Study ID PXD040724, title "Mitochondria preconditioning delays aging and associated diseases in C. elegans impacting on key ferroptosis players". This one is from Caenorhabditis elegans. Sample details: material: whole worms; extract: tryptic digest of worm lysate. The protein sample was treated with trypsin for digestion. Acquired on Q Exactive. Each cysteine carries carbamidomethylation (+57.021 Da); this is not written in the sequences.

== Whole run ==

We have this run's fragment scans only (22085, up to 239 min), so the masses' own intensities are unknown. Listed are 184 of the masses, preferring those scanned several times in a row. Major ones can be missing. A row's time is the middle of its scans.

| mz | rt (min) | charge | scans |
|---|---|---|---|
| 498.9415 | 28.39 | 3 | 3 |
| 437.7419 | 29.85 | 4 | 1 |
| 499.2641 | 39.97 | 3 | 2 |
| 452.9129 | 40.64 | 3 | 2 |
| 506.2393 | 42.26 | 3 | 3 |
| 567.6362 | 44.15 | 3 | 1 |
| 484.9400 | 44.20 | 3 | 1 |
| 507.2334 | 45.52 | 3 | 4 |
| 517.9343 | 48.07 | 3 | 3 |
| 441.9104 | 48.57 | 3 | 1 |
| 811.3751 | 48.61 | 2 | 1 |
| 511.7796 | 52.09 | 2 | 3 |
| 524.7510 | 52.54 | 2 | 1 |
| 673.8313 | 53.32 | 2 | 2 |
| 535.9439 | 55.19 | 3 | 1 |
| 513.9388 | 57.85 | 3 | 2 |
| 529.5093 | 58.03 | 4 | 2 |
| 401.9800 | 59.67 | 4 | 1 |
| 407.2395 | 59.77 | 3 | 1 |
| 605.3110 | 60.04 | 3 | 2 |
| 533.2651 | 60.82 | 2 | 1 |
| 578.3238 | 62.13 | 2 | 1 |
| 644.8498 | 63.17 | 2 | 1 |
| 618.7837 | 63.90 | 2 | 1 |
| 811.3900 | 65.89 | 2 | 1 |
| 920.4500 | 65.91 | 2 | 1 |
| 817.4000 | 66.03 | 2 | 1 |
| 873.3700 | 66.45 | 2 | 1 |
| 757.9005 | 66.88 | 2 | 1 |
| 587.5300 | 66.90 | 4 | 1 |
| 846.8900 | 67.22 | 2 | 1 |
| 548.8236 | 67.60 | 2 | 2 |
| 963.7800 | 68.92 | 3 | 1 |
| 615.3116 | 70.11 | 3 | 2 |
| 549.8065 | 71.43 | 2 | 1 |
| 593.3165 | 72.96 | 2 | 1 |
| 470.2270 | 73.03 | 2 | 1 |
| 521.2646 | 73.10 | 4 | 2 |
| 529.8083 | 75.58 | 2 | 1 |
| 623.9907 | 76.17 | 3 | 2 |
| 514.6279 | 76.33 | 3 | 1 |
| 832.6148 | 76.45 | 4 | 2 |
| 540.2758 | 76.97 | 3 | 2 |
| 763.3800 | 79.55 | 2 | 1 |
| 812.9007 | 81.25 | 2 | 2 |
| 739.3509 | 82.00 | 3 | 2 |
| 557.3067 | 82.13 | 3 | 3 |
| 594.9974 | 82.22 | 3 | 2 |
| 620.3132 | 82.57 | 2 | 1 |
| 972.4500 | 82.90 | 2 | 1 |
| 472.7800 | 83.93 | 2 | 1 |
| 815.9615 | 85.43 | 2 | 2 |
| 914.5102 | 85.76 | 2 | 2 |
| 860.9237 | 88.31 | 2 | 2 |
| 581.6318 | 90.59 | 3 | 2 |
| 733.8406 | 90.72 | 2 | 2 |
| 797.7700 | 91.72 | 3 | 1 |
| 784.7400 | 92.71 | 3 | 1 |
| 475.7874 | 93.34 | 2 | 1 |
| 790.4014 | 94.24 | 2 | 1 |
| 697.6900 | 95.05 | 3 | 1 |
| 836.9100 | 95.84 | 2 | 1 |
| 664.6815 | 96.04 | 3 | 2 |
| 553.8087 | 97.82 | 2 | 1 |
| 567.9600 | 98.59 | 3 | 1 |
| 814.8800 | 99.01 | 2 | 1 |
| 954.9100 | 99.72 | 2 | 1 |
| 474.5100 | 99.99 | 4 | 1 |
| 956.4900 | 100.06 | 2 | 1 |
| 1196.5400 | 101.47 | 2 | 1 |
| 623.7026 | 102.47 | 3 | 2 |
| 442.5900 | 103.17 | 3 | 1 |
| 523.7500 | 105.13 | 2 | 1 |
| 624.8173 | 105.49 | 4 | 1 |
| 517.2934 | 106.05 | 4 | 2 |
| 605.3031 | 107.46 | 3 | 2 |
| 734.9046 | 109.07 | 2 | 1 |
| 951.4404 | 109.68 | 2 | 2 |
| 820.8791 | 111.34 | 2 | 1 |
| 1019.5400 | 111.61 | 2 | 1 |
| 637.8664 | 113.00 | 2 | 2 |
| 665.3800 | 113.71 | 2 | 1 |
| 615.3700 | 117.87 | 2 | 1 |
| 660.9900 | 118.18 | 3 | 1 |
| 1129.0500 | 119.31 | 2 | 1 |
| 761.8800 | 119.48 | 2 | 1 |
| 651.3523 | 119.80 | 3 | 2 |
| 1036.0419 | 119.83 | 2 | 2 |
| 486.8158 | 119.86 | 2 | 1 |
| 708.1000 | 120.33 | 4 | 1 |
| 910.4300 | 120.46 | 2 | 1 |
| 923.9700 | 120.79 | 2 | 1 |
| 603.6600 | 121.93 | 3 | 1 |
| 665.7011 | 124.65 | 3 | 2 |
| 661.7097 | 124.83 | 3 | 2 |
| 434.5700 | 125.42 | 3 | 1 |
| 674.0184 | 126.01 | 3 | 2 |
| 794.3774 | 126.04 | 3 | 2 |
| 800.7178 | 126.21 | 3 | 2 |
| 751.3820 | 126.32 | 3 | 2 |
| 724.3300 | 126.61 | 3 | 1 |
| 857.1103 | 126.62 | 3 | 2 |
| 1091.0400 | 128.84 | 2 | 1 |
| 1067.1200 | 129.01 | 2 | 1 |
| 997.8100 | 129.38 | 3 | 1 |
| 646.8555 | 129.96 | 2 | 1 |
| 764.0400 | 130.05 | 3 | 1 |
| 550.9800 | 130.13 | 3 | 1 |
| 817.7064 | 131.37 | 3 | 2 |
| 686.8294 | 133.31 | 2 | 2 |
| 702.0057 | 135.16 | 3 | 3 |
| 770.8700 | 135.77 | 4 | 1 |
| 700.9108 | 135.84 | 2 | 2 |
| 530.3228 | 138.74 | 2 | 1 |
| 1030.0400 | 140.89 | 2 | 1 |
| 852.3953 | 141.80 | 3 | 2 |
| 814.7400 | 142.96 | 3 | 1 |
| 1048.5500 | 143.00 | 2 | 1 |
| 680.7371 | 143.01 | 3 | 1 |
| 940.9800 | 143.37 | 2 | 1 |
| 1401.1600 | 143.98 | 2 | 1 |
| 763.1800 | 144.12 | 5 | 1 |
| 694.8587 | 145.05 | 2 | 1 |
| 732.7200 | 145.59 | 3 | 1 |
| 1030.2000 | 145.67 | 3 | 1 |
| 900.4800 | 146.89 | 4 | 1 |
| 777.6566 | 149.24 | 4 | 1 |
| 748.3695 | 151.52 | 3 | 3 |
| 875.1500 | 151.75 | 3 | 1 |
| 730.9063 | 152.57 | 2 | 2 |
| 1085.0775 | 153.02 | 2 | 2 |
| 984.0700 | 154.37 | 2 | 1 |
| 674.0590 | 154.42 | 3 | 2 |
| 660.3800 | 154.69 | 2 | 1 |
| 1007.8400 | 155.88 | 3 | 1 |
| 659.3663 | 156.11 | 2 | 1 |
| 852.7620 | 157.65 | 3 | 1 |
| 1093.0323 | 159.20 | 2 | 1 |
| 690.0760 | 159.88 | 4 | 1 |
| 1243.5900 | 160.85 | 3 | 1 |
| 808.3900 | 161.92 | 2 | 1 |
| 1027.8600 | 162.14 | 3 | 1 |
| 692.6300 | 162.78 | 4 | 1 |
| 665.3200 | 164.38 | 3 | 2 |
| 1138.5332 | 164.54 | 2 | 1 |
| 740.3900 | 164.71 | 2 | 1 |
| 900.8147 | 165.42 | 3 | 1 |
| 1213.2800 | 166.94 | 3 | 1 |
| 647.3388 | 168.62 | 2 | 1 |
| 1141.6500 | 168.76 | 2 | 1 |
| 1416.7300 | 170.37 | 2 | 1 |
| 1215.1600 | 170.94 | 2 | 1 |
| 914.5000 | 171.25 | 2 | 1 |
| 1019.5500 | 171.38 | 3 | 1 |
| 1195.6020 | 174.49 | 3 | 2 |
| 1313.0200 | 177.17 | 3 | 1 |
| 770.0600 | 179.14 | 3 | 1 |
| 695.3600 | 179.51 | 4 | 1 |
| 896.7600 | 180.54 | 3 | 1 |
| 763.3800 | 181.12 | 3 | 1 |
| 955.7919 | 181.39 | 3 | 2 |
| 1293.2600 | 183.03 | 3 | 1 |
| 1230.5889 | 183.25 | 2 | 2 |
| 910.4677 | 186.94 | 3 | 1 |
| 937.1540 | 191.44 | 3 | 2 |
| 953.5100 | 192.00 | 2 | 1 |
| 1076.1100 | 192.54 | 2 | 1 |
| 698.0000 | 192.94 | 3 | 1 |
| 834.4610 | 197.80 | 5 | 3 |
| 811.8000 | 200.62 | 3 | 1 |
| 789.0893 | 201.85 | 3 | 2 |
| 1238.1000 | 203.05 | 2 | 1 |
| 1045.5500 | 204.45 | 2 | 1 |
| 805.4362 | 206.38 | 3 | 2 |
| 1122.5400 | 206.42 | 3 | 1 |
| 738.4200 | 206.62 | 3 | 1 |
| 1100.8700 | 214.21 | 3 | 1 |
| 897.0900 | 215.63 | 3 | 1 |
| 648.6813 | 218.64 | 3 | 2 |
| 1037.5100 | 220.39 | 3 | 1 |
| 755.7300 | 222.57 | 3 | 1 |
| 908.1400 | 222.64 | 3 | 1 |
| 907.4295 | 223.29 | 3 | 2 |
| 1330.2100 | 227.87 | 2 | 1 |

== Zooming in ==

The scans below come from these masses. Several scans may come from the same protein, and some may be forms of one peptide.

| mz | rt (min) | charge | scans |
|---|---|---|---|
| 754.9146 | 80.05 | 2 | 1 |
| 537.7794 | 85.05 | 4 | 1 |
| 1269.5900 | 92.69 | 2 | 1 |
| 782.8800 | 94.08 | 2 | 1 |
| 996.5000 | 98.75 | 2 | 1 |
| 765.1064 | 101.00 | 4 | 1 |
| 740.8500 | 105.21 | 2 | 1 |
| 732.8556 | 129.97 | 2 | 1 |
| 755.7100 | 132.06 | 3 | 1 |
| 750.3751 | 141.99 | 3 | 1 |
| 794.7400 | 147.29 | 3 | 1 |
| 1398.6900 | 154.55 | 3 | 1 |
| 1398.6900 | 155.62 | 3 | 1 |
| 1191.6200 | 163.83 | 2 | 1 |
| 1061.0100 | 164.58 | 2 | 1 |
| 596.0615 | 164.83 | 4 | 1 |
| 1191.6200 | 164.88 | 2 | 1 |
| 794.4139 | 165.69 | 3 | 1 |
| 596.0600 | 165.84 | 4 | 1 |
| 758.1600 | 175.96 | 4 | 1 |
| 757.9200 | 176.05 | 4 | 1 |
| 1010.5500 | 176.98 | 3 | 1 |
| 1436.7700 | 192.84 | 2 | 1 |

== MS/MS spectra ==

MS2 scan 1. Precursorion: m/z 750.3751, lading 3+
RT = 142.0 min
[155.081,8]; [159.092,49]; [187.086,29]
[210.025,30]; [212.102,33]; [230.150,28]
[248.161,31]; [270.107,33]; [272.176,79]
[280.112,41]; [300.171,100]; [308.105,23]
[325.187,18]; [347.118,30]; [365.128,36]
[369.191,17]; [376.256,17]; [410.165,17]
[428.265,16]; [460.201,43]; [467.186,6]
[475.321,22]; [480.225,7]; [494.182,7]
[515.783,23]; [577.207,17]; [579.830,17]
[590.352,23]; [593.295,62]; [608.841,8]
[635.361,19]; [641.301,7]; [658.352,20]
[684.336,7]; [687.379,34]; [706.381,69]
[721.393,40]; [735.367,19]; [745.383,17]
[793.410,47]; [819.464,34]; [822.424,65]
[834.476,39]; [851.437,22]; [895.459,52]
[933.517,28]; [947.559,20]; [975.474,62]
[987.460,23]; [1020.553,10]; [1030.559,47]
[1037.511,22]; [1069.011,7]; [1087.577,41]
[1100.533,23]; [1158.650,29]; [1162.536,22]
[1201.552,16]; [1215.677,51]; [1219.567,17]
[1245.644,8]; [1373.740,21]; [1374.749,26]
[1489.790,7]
Interpreted peaks: nothing assigned
Peptide call: not identified

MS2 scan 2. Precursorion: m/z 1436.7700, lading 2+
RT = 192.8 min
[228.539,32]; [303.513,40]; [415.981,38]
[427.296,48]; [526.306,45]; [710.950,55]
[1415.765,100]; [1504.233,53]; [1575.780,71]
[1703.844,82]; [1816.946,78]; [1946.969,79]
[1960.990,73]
Interpreted peaks:
1415.765 y14
1575.780 y15
1703.844 y16
1816.946 y17
Peptide call: LLEPVYLVEIQCPEAAVGGIYGVLNR
Reliability: possible
Lower-ranked matches: nothing close
Source protein: Elongation factor 2 (eef-2, P29691), if the peptide is right

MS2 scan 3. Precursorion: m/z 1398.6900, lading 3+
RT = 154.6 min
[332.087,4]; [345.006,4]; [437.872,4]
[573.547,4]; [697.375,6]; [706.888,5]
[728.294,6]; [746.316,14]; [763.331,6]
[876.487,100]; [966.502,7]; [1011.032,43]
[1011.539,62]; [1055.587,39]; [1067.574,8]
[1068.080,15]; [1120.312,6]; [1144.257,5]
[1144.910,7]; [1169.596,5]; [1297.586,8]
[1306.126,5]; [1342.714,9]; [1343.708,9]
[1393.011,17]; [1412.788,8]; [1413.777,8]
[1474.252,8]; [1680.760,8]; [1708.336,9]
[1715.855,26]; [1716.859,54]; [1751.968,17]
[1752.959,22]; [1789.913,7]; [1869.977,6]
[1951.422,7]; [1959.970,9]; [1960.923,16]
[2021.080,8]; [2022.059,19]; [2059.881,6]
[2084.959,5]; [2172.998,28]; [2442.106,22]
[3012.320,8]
Interpreted peaks:
706.888 y13++
746.316 b8-NH3
763.331 b8
876.487 y16++
1011.032 y19++
1011.539 y19++ M+1
1055.587 y9
1067.574 y20++
1068.080 y20++ M+1
1342.714 y24++
1412.788 y13
1715.855 y30++
1751.968 y16
1752.959 y16 M+1
2021.080 y19
2059.881 b18
2172.998 b19
2442.106 b22
Peptide call: SNTGGQAFPQCVFDHWQVLPGDPLEAGTKPNQIVLDTR picked at isotope +1
Reliability: possible
Lower-ranked matches: nothing close
Source protein: Elongation factor 2 (eef-2, P29691), if the peptide is right

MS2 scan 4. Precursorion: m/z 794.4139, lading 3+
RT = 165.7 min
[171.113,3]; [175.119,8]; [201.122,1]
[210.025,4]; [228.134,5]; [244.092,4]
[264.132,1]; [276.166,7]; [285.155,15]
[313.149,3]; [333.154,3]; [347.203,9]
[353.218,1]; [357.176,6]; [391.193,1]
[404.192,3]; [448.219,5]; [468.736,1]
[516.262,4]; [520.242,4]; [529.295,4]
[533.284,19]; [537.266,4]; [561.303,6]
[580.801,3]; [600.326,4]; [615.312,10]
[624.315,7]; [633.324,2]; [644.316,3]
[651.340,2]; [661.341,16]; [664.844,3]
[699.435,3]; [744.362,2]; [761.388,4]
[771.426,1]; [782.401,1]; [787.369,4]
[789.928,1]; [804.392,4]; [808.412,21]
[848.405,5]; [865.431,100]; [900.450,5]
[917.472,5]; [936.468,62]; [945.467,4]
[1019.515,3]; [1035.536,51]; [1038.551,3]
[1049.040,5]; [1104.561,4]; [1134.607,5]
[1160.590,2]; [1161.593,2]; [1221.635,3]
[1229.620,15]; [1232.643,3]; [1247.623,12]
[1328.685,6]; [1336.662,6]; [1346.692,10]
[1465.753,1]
Interpreted peaks:
171.113 VA internal
175.119 y1
228.134 VQ internal
244.092 NE internal
276.166 y2
285.155 b3
333.154 GFQ internal
347.203 y3
357.176 LNE internal
404.192 AGFQ internal
448.219 b4
468.736 y8++
520.242 YLNE internal
533.284 y4
561.303 b5
580.801 b10++
615.312 b11-H2O++
624.315 b11++
644.316 y5-NH3
661.341 y5
664.844 b12-H2O++
804.392 b7
808.412 y6
848.405 y7-NH3
865.431 y7
900.450 b8-NH3
917.472 b8
936.468 y8
1035.536 y9
1049.040 y18++
1104.561 y19-NH3++
1134.607 y10
1160.590 b10
1161.593 b10 M+1
1221.635 y11
1229.620 b11-H2O
1247.623 b11
1328.685 b12-H2O
1336.662 y12
1346.692 b12
Peptide call: GVQYLNEIKDSVVAGFQWATR
Reliability: confident
Lower-ranked matches: nothing close
Source protein: Elongation factor 2 (eef-2, P29691)

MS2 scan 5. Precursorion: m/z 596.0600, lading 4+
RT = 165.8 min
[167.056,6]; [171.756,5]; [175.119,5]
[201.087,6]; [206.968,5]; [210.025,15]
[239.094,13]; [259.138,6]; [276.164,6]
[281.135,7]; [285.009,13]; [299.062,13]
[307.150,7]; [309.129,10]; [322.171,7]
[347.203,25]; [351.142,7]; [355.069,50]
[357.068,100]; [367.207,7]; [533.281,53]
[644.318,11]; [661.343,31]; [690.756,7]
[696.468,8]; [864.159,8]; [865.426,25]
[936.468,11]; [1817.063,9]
Same neutral mass as scan 4, in a different charge state and at about the same time. Shared peaks include that scan's y1, y2, y3, y4, y5, y7 and y8.
Interpreted peaks:
175.119 y1
259.138 y2-NH3
276.164 y2
322.171 y5-H2O++
347.203 y3
533.281 y4
644.318 y5-NH3
661.343 y5
865.426 y7
936.468 y8
Peptide call: GVQYLNEIKDSVVAGFQWATR
Reliability: probable
Lower-ranked matches: nothing close
Source protein: Elongation factor 2 (eef-2, P29691)

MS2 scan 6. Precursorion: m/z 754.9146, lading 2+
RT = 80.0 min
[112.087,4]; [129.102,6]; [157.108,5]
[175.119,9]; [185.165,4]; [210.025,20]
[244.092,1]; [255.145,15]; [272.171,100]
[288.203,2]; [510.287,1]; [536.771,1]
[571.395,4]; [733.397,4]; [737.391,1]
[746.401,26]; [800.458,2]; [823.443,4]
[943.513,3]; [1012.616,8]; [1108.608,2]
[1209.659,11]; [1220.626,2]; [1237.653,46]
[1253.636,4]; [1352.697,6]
Interpreted peaks:
112.087 immonium R-NH3
157.108 y1-H2O
175.119 y1
255.145 y2-NH3
272.171 y2
510.287 b9-H2O++
746.401 precursor-NH3++
823.443 b7
943.513 y9
1108.608 b10
1209.659 a11
1220.626 b11-NH3
1237.653 b11
1253.636 y11
1352.697 y12
Peptide call: RVFYASVLTAEPR
Reliability: confident
Lower-ranked matches: nothing close
Source protein: Elongation factor 2 (eef-2, P29691)

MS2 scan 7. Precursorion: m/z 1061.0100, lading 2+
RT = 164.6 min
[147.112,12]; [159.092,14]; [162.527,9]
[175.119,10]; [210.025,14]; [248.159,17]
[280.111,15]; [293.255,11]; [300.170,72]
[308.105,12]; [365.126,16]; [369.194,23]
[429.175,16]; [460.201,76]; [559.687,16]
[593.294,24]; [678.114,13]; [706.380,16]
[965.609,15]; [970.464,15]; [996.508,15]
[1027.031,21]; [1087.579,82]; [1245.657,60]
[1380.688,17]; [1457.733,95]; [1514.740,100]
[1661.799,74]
Interpreted peaks:
147.112 y1
159.092 immonium W
248.159 y2
280.111 CF-CO internal
300.170 b2
308.105 CF internal
365.126 CFG internal
460.201 b3
593.294 y5
706.380 y6
1087.579 y10
1245.657 y12
1457.733 y14
1514.740 y15
1661.799 y16
Peptide call: IWCFGPDGTGPNLLMDVTK
Reliability: confident
Lower-ranked matches: nothing close
Source protein: Elongation factor 2 (eef-2, P29691)

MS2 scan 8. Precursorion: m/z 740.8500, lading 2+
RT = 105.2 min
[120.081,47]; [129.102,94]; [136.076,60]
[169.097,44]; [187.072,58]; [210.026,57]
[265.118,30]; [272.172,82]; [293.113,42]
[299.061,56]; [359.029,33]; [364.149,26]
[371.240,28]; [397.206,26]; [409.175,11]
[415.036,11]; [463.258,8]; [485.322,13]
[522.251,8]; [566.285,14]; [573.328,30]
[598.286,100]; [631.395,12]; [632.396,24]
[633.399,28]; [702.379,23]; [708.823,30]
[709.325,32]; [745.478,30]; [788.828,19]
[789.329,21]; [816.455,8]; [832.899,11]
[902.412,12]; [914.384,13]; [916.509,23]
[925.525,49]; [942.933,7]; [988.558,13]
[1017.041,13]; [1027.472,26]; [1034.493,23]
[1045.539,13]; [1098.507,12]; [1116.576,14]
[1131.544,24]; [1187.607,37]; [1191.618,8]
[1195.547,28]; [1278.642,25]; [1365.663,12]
Interpreted peaks:
136.076 immonium Y
187.072 b2
397.206 PALD internal
409.175 y3
522.251 y4
566.285 y10-CH4SO++
598.286 y10++
914.384 y7
1027.472 y8
1098.507 y9
1195.547 y10
Peptide call: EGVPALDNYLDKM(+15.99)
Reliability: confident
Lower-ranked matches: nothing close
Source protein: Elongation factor 2 (eef-2, P29691)

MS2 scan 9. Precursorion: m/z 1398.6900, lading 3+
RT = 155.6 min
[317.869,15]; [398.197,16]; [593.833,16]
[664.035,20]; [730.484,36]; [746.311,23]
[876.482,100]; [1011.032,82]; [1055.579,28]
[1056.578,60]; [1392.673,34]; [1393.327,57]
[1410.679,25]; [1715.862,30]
Interpreted peaks:
746.311 b8-NH3
876.482 y16++
1011.032 y19++
1055.579 y9
1056.578 y9 M+1
1392.673 precursor-NH3+++
1715.862 y30++
Peptide call: SNTGGQAFPQCVFDHWQVLPGDPLEAGTKPNQIVLDTR picked at isotope +1
Reliability: unlikely
Lower-ranked matches: SN(+0.98)TGGQAFPQCVFDHWQVLPGDPLEAGTKPNQIVLDTR, unlikely; SNTGGQ(+0.98)AFPQCVFDHWQVLPGDPLEAGTKPNQIVLDTR, unlikely
The 1 Da shift has two readings: isotope or deamidation.
Source protein: Elongation factor 2 (eef-2, P29691), if the peptide is right

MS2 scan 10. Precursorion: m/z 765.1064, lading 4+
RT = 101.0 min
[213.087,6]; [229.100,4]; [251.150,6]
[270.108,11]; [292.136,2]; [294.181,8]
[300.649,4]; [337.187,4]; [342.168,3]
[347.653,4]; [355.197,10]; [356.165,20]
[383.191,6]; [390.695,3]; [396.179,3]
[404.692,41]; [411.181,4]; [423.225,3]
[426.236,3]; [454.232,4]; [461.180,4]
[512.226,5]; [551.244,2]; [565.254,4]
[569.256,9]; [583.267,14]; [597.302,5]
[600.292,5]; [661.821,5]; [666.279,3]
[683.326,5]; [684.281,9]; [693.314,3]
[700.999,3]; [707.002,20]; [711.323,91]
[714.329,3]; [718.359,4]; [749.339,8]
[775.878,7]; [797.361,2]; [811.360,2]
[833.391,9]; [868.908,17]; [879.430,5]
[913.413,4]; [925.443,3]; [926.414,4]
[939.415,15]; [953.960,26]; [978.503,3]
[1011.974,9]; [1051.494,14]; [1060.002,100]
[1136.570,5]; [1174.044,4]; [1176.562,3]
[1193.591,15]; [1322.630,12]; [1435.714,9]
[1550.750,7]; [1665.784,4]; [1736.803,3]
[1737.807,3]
Interpreted peaks:
213.087 PD internal
229.100 PM internal
251.150 b2
270.108 PDG internal
292.136 b5++
294.181 y2
347.653 b6-NH3++
356.165 b6++
383.191 PDGL internal
396.179 b7-NH3++
404.692 b7++
411.181 b3
423.225 y3
454.232 PDGLA internal
461.180 CTAQ internal
512.226 b4
565.254 b5-H2O
569.256 PDGLAD internal
583.267 b5
597.302 y11++
661.821 y12++
683.326 a6
693.314 b6-H2O
707.002 y20+++
711.323 b6
718.359 y13++
775.878 y14++
833.391 y15++
868.908 y16++
879.430 y7
925.443 y17++
939.415 b8
953.960 y18++
978.503 y8
1051.494 y20-NH3++
1060.002 y20++
1136.570 y10
1174.044 y22++
1176.562 y11-NH3
1193.591 y11
1322.630 y12
1435.714 y13
1550.750 y14
1665.784 y15
1736.803 y16
1737.807 y16 M+1
Peptide call: LHCTAQPMPDGLADDIEGGTVNARDEFK
Reliability: confident
Lower-ranked matches: nothing close
Source protein: Elongation factor 2 (eef-2, P29691)

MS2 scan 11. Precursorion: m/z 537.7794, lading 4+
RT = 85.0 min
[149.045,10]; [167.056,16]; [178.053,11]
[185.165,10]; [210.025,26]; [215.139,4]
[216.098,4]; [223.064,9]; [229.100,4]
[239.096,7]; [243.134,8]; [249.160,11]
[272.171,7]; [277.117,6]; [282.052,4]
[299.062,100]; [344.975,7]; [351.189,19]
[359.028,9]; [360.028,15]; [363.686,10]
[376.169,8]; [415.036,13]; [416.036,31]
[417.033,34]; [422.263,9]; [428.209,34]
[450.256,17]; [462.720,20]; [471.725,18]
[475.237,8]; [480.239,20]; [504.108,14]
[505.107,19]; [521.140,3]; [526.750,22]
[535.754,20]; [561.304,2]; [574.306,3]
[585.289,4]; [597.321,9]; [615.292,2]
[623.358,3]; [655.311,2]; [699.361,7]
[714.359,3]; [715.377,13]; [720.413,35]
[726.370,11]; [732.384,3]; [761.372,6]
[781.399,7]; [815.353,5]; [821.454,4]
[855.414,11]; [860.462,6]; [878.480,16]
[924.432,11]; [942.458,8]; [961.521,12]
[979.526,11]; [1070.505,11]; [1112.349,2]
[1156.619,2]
Interpreted peaks:
351.189 b3
363.686 b6++
376.169 PMF internal
422.263 a4
428.209 b7++
450.256 b4
462.720 b8-H2O++
471.725 b8++
475.237 PMFV internal
526.750 b9-H2O++
535.754 b9++
574.306 PMFVV internal
585.289 b10++
597.321 b5
623.358 y5
655.311 b12-H2O++
720.413 y6
726.370 b6
821.454 y7
855.414 b7
860.462 y8-H2O
878.480 y8
924.432 b8-H2O
961.521 y9-H2O
979.526 y9
1070.505 b9
Peptide call: RGHVFEESQVTGTPMFVVK
Reliability: confident
Lower-ranked matches: nothing close
Source protein: Elongation factor 2 (eef-2, P29691)

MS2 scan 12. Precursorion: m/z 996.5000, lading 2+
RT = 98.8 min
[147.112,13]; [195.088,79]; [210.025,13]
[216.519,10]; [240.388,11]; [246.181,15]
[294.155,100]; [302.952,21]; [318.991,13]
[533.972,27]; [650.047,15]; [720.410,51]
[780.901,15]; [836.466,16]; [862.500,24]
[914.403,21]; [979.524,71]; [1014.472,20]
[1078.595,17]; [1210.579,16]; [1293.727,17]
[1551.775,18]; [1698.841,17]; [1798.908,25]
Against scan 11, the neutral mass is about 156.10 Da lighter. The peaks in common include scan 11's y6 and y9. Moved by the same mass: scan 11's b3 to 195.088 (b2 here), b4 to 294.155 (b3 here), b9 to 914.403 (b8 here).
Interpreted peaks:
147.112 y1
195.088 b2
246.181 y2
294.155 b3
720.410 y6
914.403 b8
979.524 y9
1078.595 y10
1551.775 y14
1698.841 y15
Peptide call: GHVFEESQVTGTPMFVVK
Reliability: probable
Lower-ranked matches: nothing close
Source protein: Elongation factor 2 (eef-2, P29691)

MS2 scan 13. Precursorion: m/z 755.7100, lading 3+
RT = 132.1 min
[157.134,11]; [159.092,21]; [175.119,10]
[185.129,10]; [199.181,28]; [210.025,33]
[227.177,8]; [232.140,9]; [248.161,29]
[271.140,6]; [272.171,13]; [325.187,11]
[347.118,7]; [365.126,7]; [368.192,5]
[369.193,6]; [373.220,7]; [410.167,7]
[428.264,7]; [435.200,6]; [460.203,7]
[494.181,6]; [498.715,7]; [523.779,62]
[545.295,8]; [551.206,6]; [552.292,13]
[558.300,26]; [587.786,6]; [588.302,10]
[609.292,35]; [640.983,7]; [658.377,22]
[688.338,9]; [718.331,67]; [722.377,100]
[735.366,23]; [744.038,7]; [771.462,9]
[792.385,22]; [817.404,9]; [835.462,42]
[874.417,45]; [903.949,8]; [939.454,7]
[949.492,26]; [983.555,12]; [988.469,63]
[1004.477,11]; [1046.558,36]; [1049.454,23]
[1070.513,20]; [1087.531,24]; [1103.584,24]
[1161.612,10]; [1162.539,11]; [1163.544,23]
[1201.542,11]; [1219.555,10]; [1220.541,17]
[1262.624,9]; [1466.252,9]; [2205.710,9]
Interpreted peaks:
159.092 immonium W
199.181 LL-CO internal
227.177 LL internal
248.161 y2
325.187 PNL internal
347.118 WC internal
365.126 CFG internal
368.192 b5++
428.264 b3
460.203 IWC internal
523.779 y9++
545.295 y5-CH4SO
551.206 WCFG internal
552.292 y10++
588.302 b4
609.292 y5
658.377 y6-CH4SO
718.331 b5-NH3
722.377 y6
735.366 b5
771.462 y7-CH4SO
792.385 b6
835.462 y7
949.492 y8
1004.477 b8
1046.558 y9
1103.584 y10
1162.539 b10
1201.542 b11-H2O
1219.555 b11
Peptide call: KIWCFGPDGTGPNLLM(+15.99)DVTK
Reliability: confident
Lower-ranked matches: nothing close
Source protein: Elongation factor 2 (eef-2, P29691)

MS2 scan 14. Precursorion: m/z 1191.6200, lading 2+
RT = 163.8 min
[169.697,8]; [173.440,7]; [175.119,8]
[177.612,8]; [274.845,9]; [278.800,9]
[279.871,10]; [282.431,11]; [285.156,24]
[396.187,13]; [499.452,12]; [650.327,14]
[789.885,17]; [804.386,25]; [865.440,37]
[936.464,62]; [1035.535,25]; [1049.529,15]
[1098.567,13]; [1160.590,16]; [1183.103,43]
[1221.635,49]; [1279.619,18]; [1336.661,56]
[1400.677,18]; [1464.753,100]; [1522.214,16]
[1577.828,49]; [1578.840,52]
Interpreted peaks:
175.119 y1
285.156 b3
804.386 b7
936.464 y8
1035.535 y9
1160.590 b10
1221.635 y11
1336.661 y12
1464.753 y13
1577.828 y14
1578.840 y14 M+1
Peptide call: GVQYLNEIKDSVVAGFQWATR picked at isotope +1
Reliability: probable
Lower-ranked matches: nothing close
Source protein: Elongation factor 2 (eef-2, P29691)

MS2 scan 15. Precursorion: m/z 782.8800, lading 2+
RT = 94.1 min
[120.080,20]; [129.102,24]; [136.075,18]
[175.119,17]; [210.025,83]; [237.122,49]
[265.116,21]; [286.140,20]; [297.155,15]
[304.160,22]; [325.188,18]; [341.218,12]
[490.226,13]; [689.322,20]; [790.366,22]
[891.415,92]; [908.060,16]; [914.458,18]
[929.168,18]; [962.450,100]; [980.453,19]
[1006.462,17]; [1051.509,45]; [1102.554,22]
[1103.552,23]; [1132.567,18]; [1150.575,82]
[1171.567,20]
Interpreted peaks:
120.080 immonium F
175.119 y1
286.140 b3
304.160 y2
490.226 b5
689.322 y6
790.366 y7
891.415 y8
962.450 y9
1132.567 y11
Peptide call: IGDFGLATTVNGDER
Reliability: confident
Lower-ranked matches: nothing close
Source protein: Serine/threonine-protein kinase plk-1 (plk-1, P34331)

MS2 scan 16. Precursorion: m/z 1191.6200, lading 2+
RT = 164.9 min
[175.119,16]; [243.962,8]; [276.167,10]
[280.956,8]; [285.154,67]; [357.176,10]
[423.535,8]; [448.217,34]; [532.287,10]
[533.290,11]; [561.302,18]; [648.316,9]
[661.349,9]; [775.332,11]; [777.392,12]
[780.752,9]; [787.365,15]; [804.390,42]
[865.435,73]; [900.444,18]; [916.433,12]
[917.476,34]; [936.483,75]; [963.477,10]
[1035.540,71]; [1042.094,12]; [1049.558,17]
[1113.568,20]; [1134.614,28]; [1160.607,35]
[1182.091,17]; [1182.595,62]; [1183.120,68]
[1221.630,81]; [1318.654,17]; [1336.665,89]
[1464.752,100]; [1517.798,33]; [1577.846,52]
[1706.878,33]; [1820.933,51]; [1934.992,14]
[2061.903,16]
Interpreted peaks:
175.119 y1
276.167 y2
285.154 b3
357.176 LNE internal
448.217 b4
533.290 y4
561.302 b5
661.349 y5
787.365 b7-NH3
804.390 b7
865.435 y7
900.444 b8-NH3
917.476 b8
936.483 y8
1035.540 y9
1134.614 y10
1160.607 b10
1182.091 precursor-H2O++
1182.595 precursor-NH3++
1221.630 y11
1318.654 y12-H2O
1336.665 y12
1464.752 y13
1577.846 y14
1706.878 y15
1820.933 y16
Peptide call: GVQYLNEIKDSVVAGFQWATR picked at isotope +1
Reliability: confident
Lower-ranked matches: nothing close
Source protein: Elongation factor 2 (eef-2, P29691)

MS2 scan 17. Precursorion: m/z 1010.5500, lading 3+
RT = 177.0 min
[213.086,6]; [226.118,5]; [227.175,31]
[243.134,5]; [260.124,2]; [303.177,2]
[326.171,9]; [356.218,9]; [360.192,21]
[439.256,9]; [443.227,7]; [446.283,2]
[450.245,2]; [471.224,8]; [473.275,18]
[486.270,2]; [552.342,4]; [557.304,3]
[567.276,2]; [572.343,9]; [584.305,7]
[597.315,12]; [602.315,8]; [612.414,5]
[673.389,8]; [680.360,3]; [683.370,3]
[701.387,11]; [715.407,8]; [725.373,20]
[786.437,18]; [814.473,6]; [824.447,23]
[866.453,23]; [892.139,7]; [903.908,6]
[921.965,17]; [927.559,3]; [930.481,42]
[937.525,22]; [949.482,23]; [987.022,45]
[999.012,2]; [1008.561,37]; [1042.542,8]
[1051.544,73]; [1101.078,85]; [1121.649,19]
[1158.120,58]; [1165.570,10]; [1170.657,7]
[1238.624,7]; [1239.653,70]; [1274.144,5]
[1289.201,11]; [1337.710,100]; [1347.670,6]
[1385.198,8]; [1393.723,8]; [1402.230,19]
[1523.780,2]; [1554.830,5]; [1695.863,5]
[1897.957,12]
Interpreted peaks:
227.175 b2
326.171 EPV internal
356.218 b3
360.192 PVY internal
439.256 y7++
473.275 PVYL internal
552.342 b5
572.343 PVYLV internal
673.389 y13++
701.387 PVYLVE internal
715.407 b6
786.437 y15++
866.453 y16++
921.965 y17-NH3++
927.559 b8
930.481 y17++
987.022 y18++
1042.542 y19-H2O++
1051.544 y19++
1101.078 y20++
1554.830 b13
Peptide call: LLEPVYLVEIQCPEAAVGGIYGVLNRR picked at isotope +1
Reliability: probable
Lower-ranked matches: LLEPVYLVEIQ(+0.98)CPEAAVGGIYGVLNRR, unlikely
The 1 Da shift has two readings: isotope or deamidation.
Source protein: Elongation factor 2 (eef-2, P29691)

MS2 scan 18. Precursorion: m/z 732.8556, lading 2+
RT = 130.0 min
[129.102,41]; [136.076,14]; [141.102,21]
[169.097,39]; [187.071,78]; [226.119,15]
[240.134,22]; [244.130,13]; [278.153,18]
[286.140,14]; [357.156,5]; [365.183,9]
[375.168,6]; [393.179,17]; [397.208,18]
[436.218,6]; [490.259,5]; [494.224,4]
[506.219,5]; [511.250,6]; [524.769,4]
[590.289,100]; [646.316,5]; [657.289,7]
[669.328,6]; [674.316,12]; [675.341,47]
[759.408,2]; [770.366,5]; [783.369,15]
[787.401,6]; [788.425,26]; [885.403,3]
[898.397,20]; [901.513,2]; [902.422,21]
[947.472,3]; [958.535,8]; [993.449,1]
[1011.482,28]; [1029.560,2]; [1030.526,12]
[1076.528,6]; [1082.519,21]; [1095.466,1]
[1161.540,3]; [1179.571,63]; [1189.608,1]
Relative to scan 8, this peptide measures about 15.99 Da lighter. The peaks in common include scan 8's b2. Moved by the same mass: scan 8's y3 to 393.179, y7 to 898.397, y8 to 1011.482, y9 to 1082.519, y10 to 1179.571.
Interpreted peaks:
136.076 immonium Y
141.102 PA-CO internal
169.097 PA internal
187.071 b2
244.130 DK internal
278.153 y2
286.140 b3
365.183 b4-H2O
375.168 y3-H2O
393.179 y3
397.208 PALD internal
436.218 b5-H2O
511.250 PALDN internal
590.289 y10++
669.328 y5
674.316 PALDNY internal
783.369 y6
898.397 y7
1011.482 y8
1082.519 y9
1179.571 y10
Peptide call: EGVPALDNYLDKM
Reliability: confident
Lower-ranked matches: nothing close
Source protein: Elongation factor 2 (eef-2, P29691)

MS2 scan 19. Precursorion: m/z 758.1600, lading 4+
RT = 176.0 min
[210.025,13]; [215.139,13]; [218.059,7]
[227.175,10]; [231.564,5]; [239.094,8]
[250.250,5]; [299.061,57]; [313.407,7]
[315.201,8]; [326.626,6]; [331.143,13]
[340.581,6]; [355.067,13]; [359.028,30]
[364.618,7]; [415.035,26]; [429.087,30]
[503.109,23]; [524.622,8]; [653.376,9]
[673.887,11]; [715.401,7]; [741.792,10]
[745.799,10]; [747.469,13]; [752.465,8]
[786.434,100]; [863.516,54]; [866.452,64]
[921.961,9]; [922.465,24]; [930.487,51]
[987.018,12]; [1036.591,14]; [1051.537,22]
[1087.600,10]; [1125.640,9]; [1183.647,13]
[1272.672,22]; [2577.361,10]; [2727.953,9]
Interpreted peaks:
227.175 b2
524.622 y15+++
715.401 b6
786.434 y15++
866.452 y16++
921.961 y17-NH3++
922.465 y17-NH3++ M+1
930.487 y17++
987.018 y18++
1051.537 y19++
1087.600 y10-NH3
Peptide call: LLEPVYLVEIQCPEAAVGGIYGVLNRR picked at isotope +1
Reliability: probable
Lower-ranked matches: nothing close
Source protein: Elongation factor 2 (eef-2, P29691)

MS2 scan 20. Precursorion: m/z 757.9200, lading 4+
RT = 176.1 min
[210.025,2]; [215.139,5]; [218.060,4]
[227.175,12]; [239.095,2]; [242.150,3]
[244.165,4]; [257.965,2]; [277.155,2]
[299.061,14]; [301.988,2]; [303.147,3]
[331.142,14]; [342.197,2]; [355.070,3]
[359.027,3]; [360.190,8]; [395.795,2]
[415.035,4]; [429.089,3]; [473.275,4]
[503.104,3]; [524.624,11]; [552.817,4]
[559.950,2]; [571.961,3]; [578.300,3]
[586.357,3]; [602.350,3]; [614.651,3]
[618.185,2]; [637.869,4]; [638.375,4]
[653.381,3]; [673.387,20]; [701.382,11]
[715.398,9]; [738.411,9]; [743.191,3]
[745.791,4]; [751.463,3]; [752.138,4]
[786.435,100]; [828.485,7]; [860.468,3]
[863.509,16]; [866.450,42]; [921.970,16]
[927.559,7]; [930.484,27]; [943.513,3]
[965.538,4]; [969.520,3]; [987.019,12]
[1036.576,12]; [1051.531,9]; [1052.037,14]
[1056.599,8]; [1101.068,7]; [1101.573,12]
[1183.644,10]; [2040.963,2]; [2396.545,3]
Interpreted peaks:
227.175 b2
242.150 IQ internal
277.155 YL internal
360.190 PVY internal
473.275 PVYL internal
524.624 y15+++
552.817 y10++
602.350 y11++
637.869 y12++
638.375 y12++ M+1
673.387 y13++
701.382 PVYLVE internal
715.398 b6
786.435 y15++
828.485 b7
860.468 y7-NH3
866.450 y16++
921.970 y17-NH3++
927.559 b8
930.484 y17++
987.019 y18++
1051.531 y19++
1052.037 y19++ M+1
1056.599 b9
1101.068 y20++
1101.573 y20++ M+1
Peptide call: LLEPVYLVEIQCPEAAVGGIYGVLNRR
Reliability: probable
Lower-ranked matches: nothing close
Source protein: Elongation factor 2 (eef-2, P29691)

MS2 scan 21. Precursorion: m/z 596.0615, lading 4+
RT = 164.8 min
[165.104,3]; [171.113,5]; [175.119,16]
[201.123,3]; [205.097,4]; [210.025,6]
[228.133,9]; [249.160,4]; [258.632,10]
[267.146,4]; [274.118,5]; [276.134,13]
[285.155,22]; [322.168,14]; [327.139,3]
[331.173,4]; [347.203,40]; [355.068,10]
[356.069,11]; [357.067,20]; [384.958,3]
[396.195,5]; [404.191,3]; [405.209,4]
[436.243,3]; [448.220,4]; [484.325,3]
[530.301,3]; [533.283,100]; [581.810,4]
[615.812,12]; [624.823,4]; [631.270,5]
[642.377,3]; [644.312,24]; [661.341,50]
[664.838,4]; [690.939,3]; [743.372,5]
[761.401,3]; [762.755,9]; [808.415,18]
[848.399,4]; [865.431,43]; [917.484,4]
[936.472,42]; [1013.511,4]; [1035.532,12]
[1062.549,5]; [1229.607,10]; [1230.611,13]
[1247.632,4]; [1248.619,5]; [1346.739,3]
The same neutral mass as scan 4, at another charge. Recurring here: that scan's y1, y3, y4, y5, y6, y7, y8 and y9.
Interpreted peaks:
171.113 VA internal
175.119 y1
205.097 GF internal
228.133 VQ internal
258.632 y4-NH3++
267.146 y4++
276.134 FQ internal
285.155 b3
322.168 y5-H2O++
331.173 y5++
347.203 y3
396.195 y6-NH3++
404.191 AGFQ internal
448.220 b4
533.283 y4
581.810 y20++++
615.812 b11-NH3++
644.312 y5-NH3
661.341 y5
664.838 b12-H2O++
808.415 y6
848.399 y7-NH3
865.431 y7
917.484 b8
936.472 y8
1035.532 y9
1229.607 b11-H2O
1230.611 b11-NH3
1247.632 b11
Peptide call: GVQYLNEIKDSVVAGFQWATR
Reliability: confident
Lower-ranked matches: nothing close
Source protein: Elongation factor 2 (eef-2, P29691)

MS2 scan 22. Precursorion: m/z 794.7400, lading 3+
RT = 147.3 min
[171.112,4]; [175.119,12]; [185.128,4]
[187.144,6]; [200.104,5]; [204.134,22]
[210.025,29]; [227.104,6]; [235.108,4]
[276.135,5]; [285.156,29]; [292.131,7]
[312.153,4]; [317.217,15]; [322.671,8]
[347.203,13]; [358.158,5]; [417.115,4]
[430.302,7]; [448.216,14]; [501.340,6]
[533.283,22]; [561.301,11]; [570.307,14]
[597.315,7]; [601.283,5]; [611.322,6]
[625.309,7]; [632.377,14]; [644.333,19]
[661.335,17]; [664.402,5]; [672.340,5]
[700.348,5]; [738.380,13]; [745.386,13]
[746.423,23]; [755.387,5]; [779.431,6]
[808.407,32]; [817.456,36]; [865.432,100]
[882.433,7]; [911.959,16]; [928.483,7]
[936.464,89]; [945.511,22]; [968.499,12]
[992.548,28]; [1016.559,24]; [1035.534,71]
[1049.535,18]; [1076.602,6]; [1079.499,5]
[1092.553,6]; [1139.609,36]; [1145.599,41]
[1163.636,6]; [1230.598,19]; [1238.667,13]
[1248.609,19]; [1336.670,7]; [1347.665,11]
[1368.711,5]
Relative to scan 4, the neutral mass is about 0.98 Da heavier. Recurring here: scan 4's y3, y4, y5, y6, y7, y8, y9 and y12. Moved by the same mass, divided by the ion's charge: scan 4's b11 to 1248.609, b12 to 1347.665, y18++ to 1049.535.
Interpreted peaks:
171.112 VA internal
175.119 y1
276.135 FQ internal
285.156 b3
292.131 QY internal
347.203 y3
358.158 LN(+0.98)E internal
448.216 b4
533.283 y4
561.301 b5
611.322 y11++
661.335 y5
808.407 y6
865.432 y7
936.464 y8
1035.534 y9
1049.535 y18++
1230.598 b11-H2O
1248.609 b11
1336.670 y12
1347.665 b12
Peptide call: GVQYLN(+0.98)EIKDSVVAGFQWATR
Reliability: probable
Lower-ranked matches: nothing close
Source protein: Elongation factor 2 (eef-2, P29691)

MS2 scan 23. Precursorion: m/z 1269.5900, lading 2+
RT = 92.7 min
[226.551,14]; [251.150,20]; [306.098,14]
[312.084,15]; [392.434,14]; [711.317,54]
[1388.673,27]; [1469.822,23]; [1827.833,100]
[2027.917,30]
Interpreted peaks:
251.150 b2
711.317 b6
1827.833 y18
Peptide call: LHCTAQPMPDGLADDIEGGTVNAR
Reliability: possible
Lower-ranked matches: nothing close
Source protein: Elongation factor 2 (eef-2, P29691), if the peptide is right

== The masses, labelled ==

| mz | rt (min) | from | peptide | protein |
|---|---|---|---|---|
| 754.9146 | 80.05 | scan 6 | RVFYASVLTAEPR | eef-2 |
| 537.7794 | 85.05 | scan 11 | RGHVFEESQVTGTPMFVVK | eef-2 |
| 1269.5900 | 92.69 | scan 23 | LHCTAQPMPDGLADDIEGGTVNAR (uncertain) | eef-2, if the peptide is right |
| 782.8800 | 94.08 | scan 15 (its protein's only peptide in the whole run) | IGDFGLATTVNGDER | plk-1 (rests on one peptide) |
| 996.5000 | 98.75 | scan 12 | GHVFEESQVTGTPMFVVK | eef-2 |
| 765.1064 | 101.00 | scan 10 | LHCTAQPMPDGLADDIEGGTVNARDEFK | eef-2 |
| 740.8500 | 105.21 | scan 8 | EGVPALDNYLDKM(+15.99) | eef-2 |
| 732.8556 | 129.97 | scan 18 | EGVPALDNYLDKM | eef-2 |
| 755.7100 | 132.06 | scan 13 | KIWCFGPDGTGPNLLM(+15.99)DVTK | eef-2 |
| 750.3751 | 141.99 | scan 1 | unknown | - |
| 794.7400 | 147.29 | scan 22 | GVQYLN(+0.98)EIKDSVVAGFQWATR | eef-2 |
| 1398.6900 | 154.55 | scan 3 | SNTGGQAFPQCVFDHWQVLPGDPLEAGTKPNQIVLDTR picked at isotope +1 (uncertain) | eef-2, if the peptide is right |
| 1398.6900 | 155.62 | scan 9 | SNTGGQAFPQCVFDHWQVLPGDPLEAGTKPNQIVLDTR picked at isotope +1 (only a guess) | eef-2, if the peptide is right |
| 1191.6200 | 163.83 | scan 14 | GVQYLNEIKDSVVAGFQWATR picked at isotope +1 | eef-2 |
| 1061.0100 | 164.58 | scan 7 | IWCFGPDGTGPNLLMDVTK | eef-2 |
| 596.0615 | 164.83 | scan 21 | GVQYLNEIKDSVVAGFQWATR | eef-2 |
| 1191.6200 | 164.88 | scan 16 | GVQYLNEIKDSVVAGFQWATR picked at isotope +1 | eef-2 |
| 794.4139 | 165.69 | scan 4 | GVQYLNEIKDSVVAGFQWATR | eef-2 |
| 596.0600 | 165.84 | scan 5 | GVQYLNEIKDSVVAGFQWATR | eef-2 |
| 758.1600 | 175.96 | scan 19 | LLEPVYLVEIQCPEAAVGGIYGVLNRR picked at isotope +1 | eef-2 |
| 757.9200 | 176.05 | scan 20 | LLEPVYLVEIQCPEAAVGGIYGVLNRR | eef-2 |
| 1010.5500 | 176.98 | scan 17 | LLEPVYLVEIQCPEAAVGGIYGVLNRR picked at isotope +1 | eef-2 |
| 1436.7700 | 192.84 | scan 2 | LLEPVYLVEIQCPEAAVGGIYGVLNR (uncertain) | eef-2, if the peptide is right |

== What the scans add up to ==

- Scans 4, 5, 6, 7, 8, 10, 11, 12, 13, 14, 16, 17, 18, 19, 20, 21 and 22: 9 peptides of Elongation factor 2 (eef-2, P29691). These scans cover residues 596-623, 642-682, 721-779 and 840-852 of its 852 residues. Scans 2, 3, 9 and 23 may belong here too.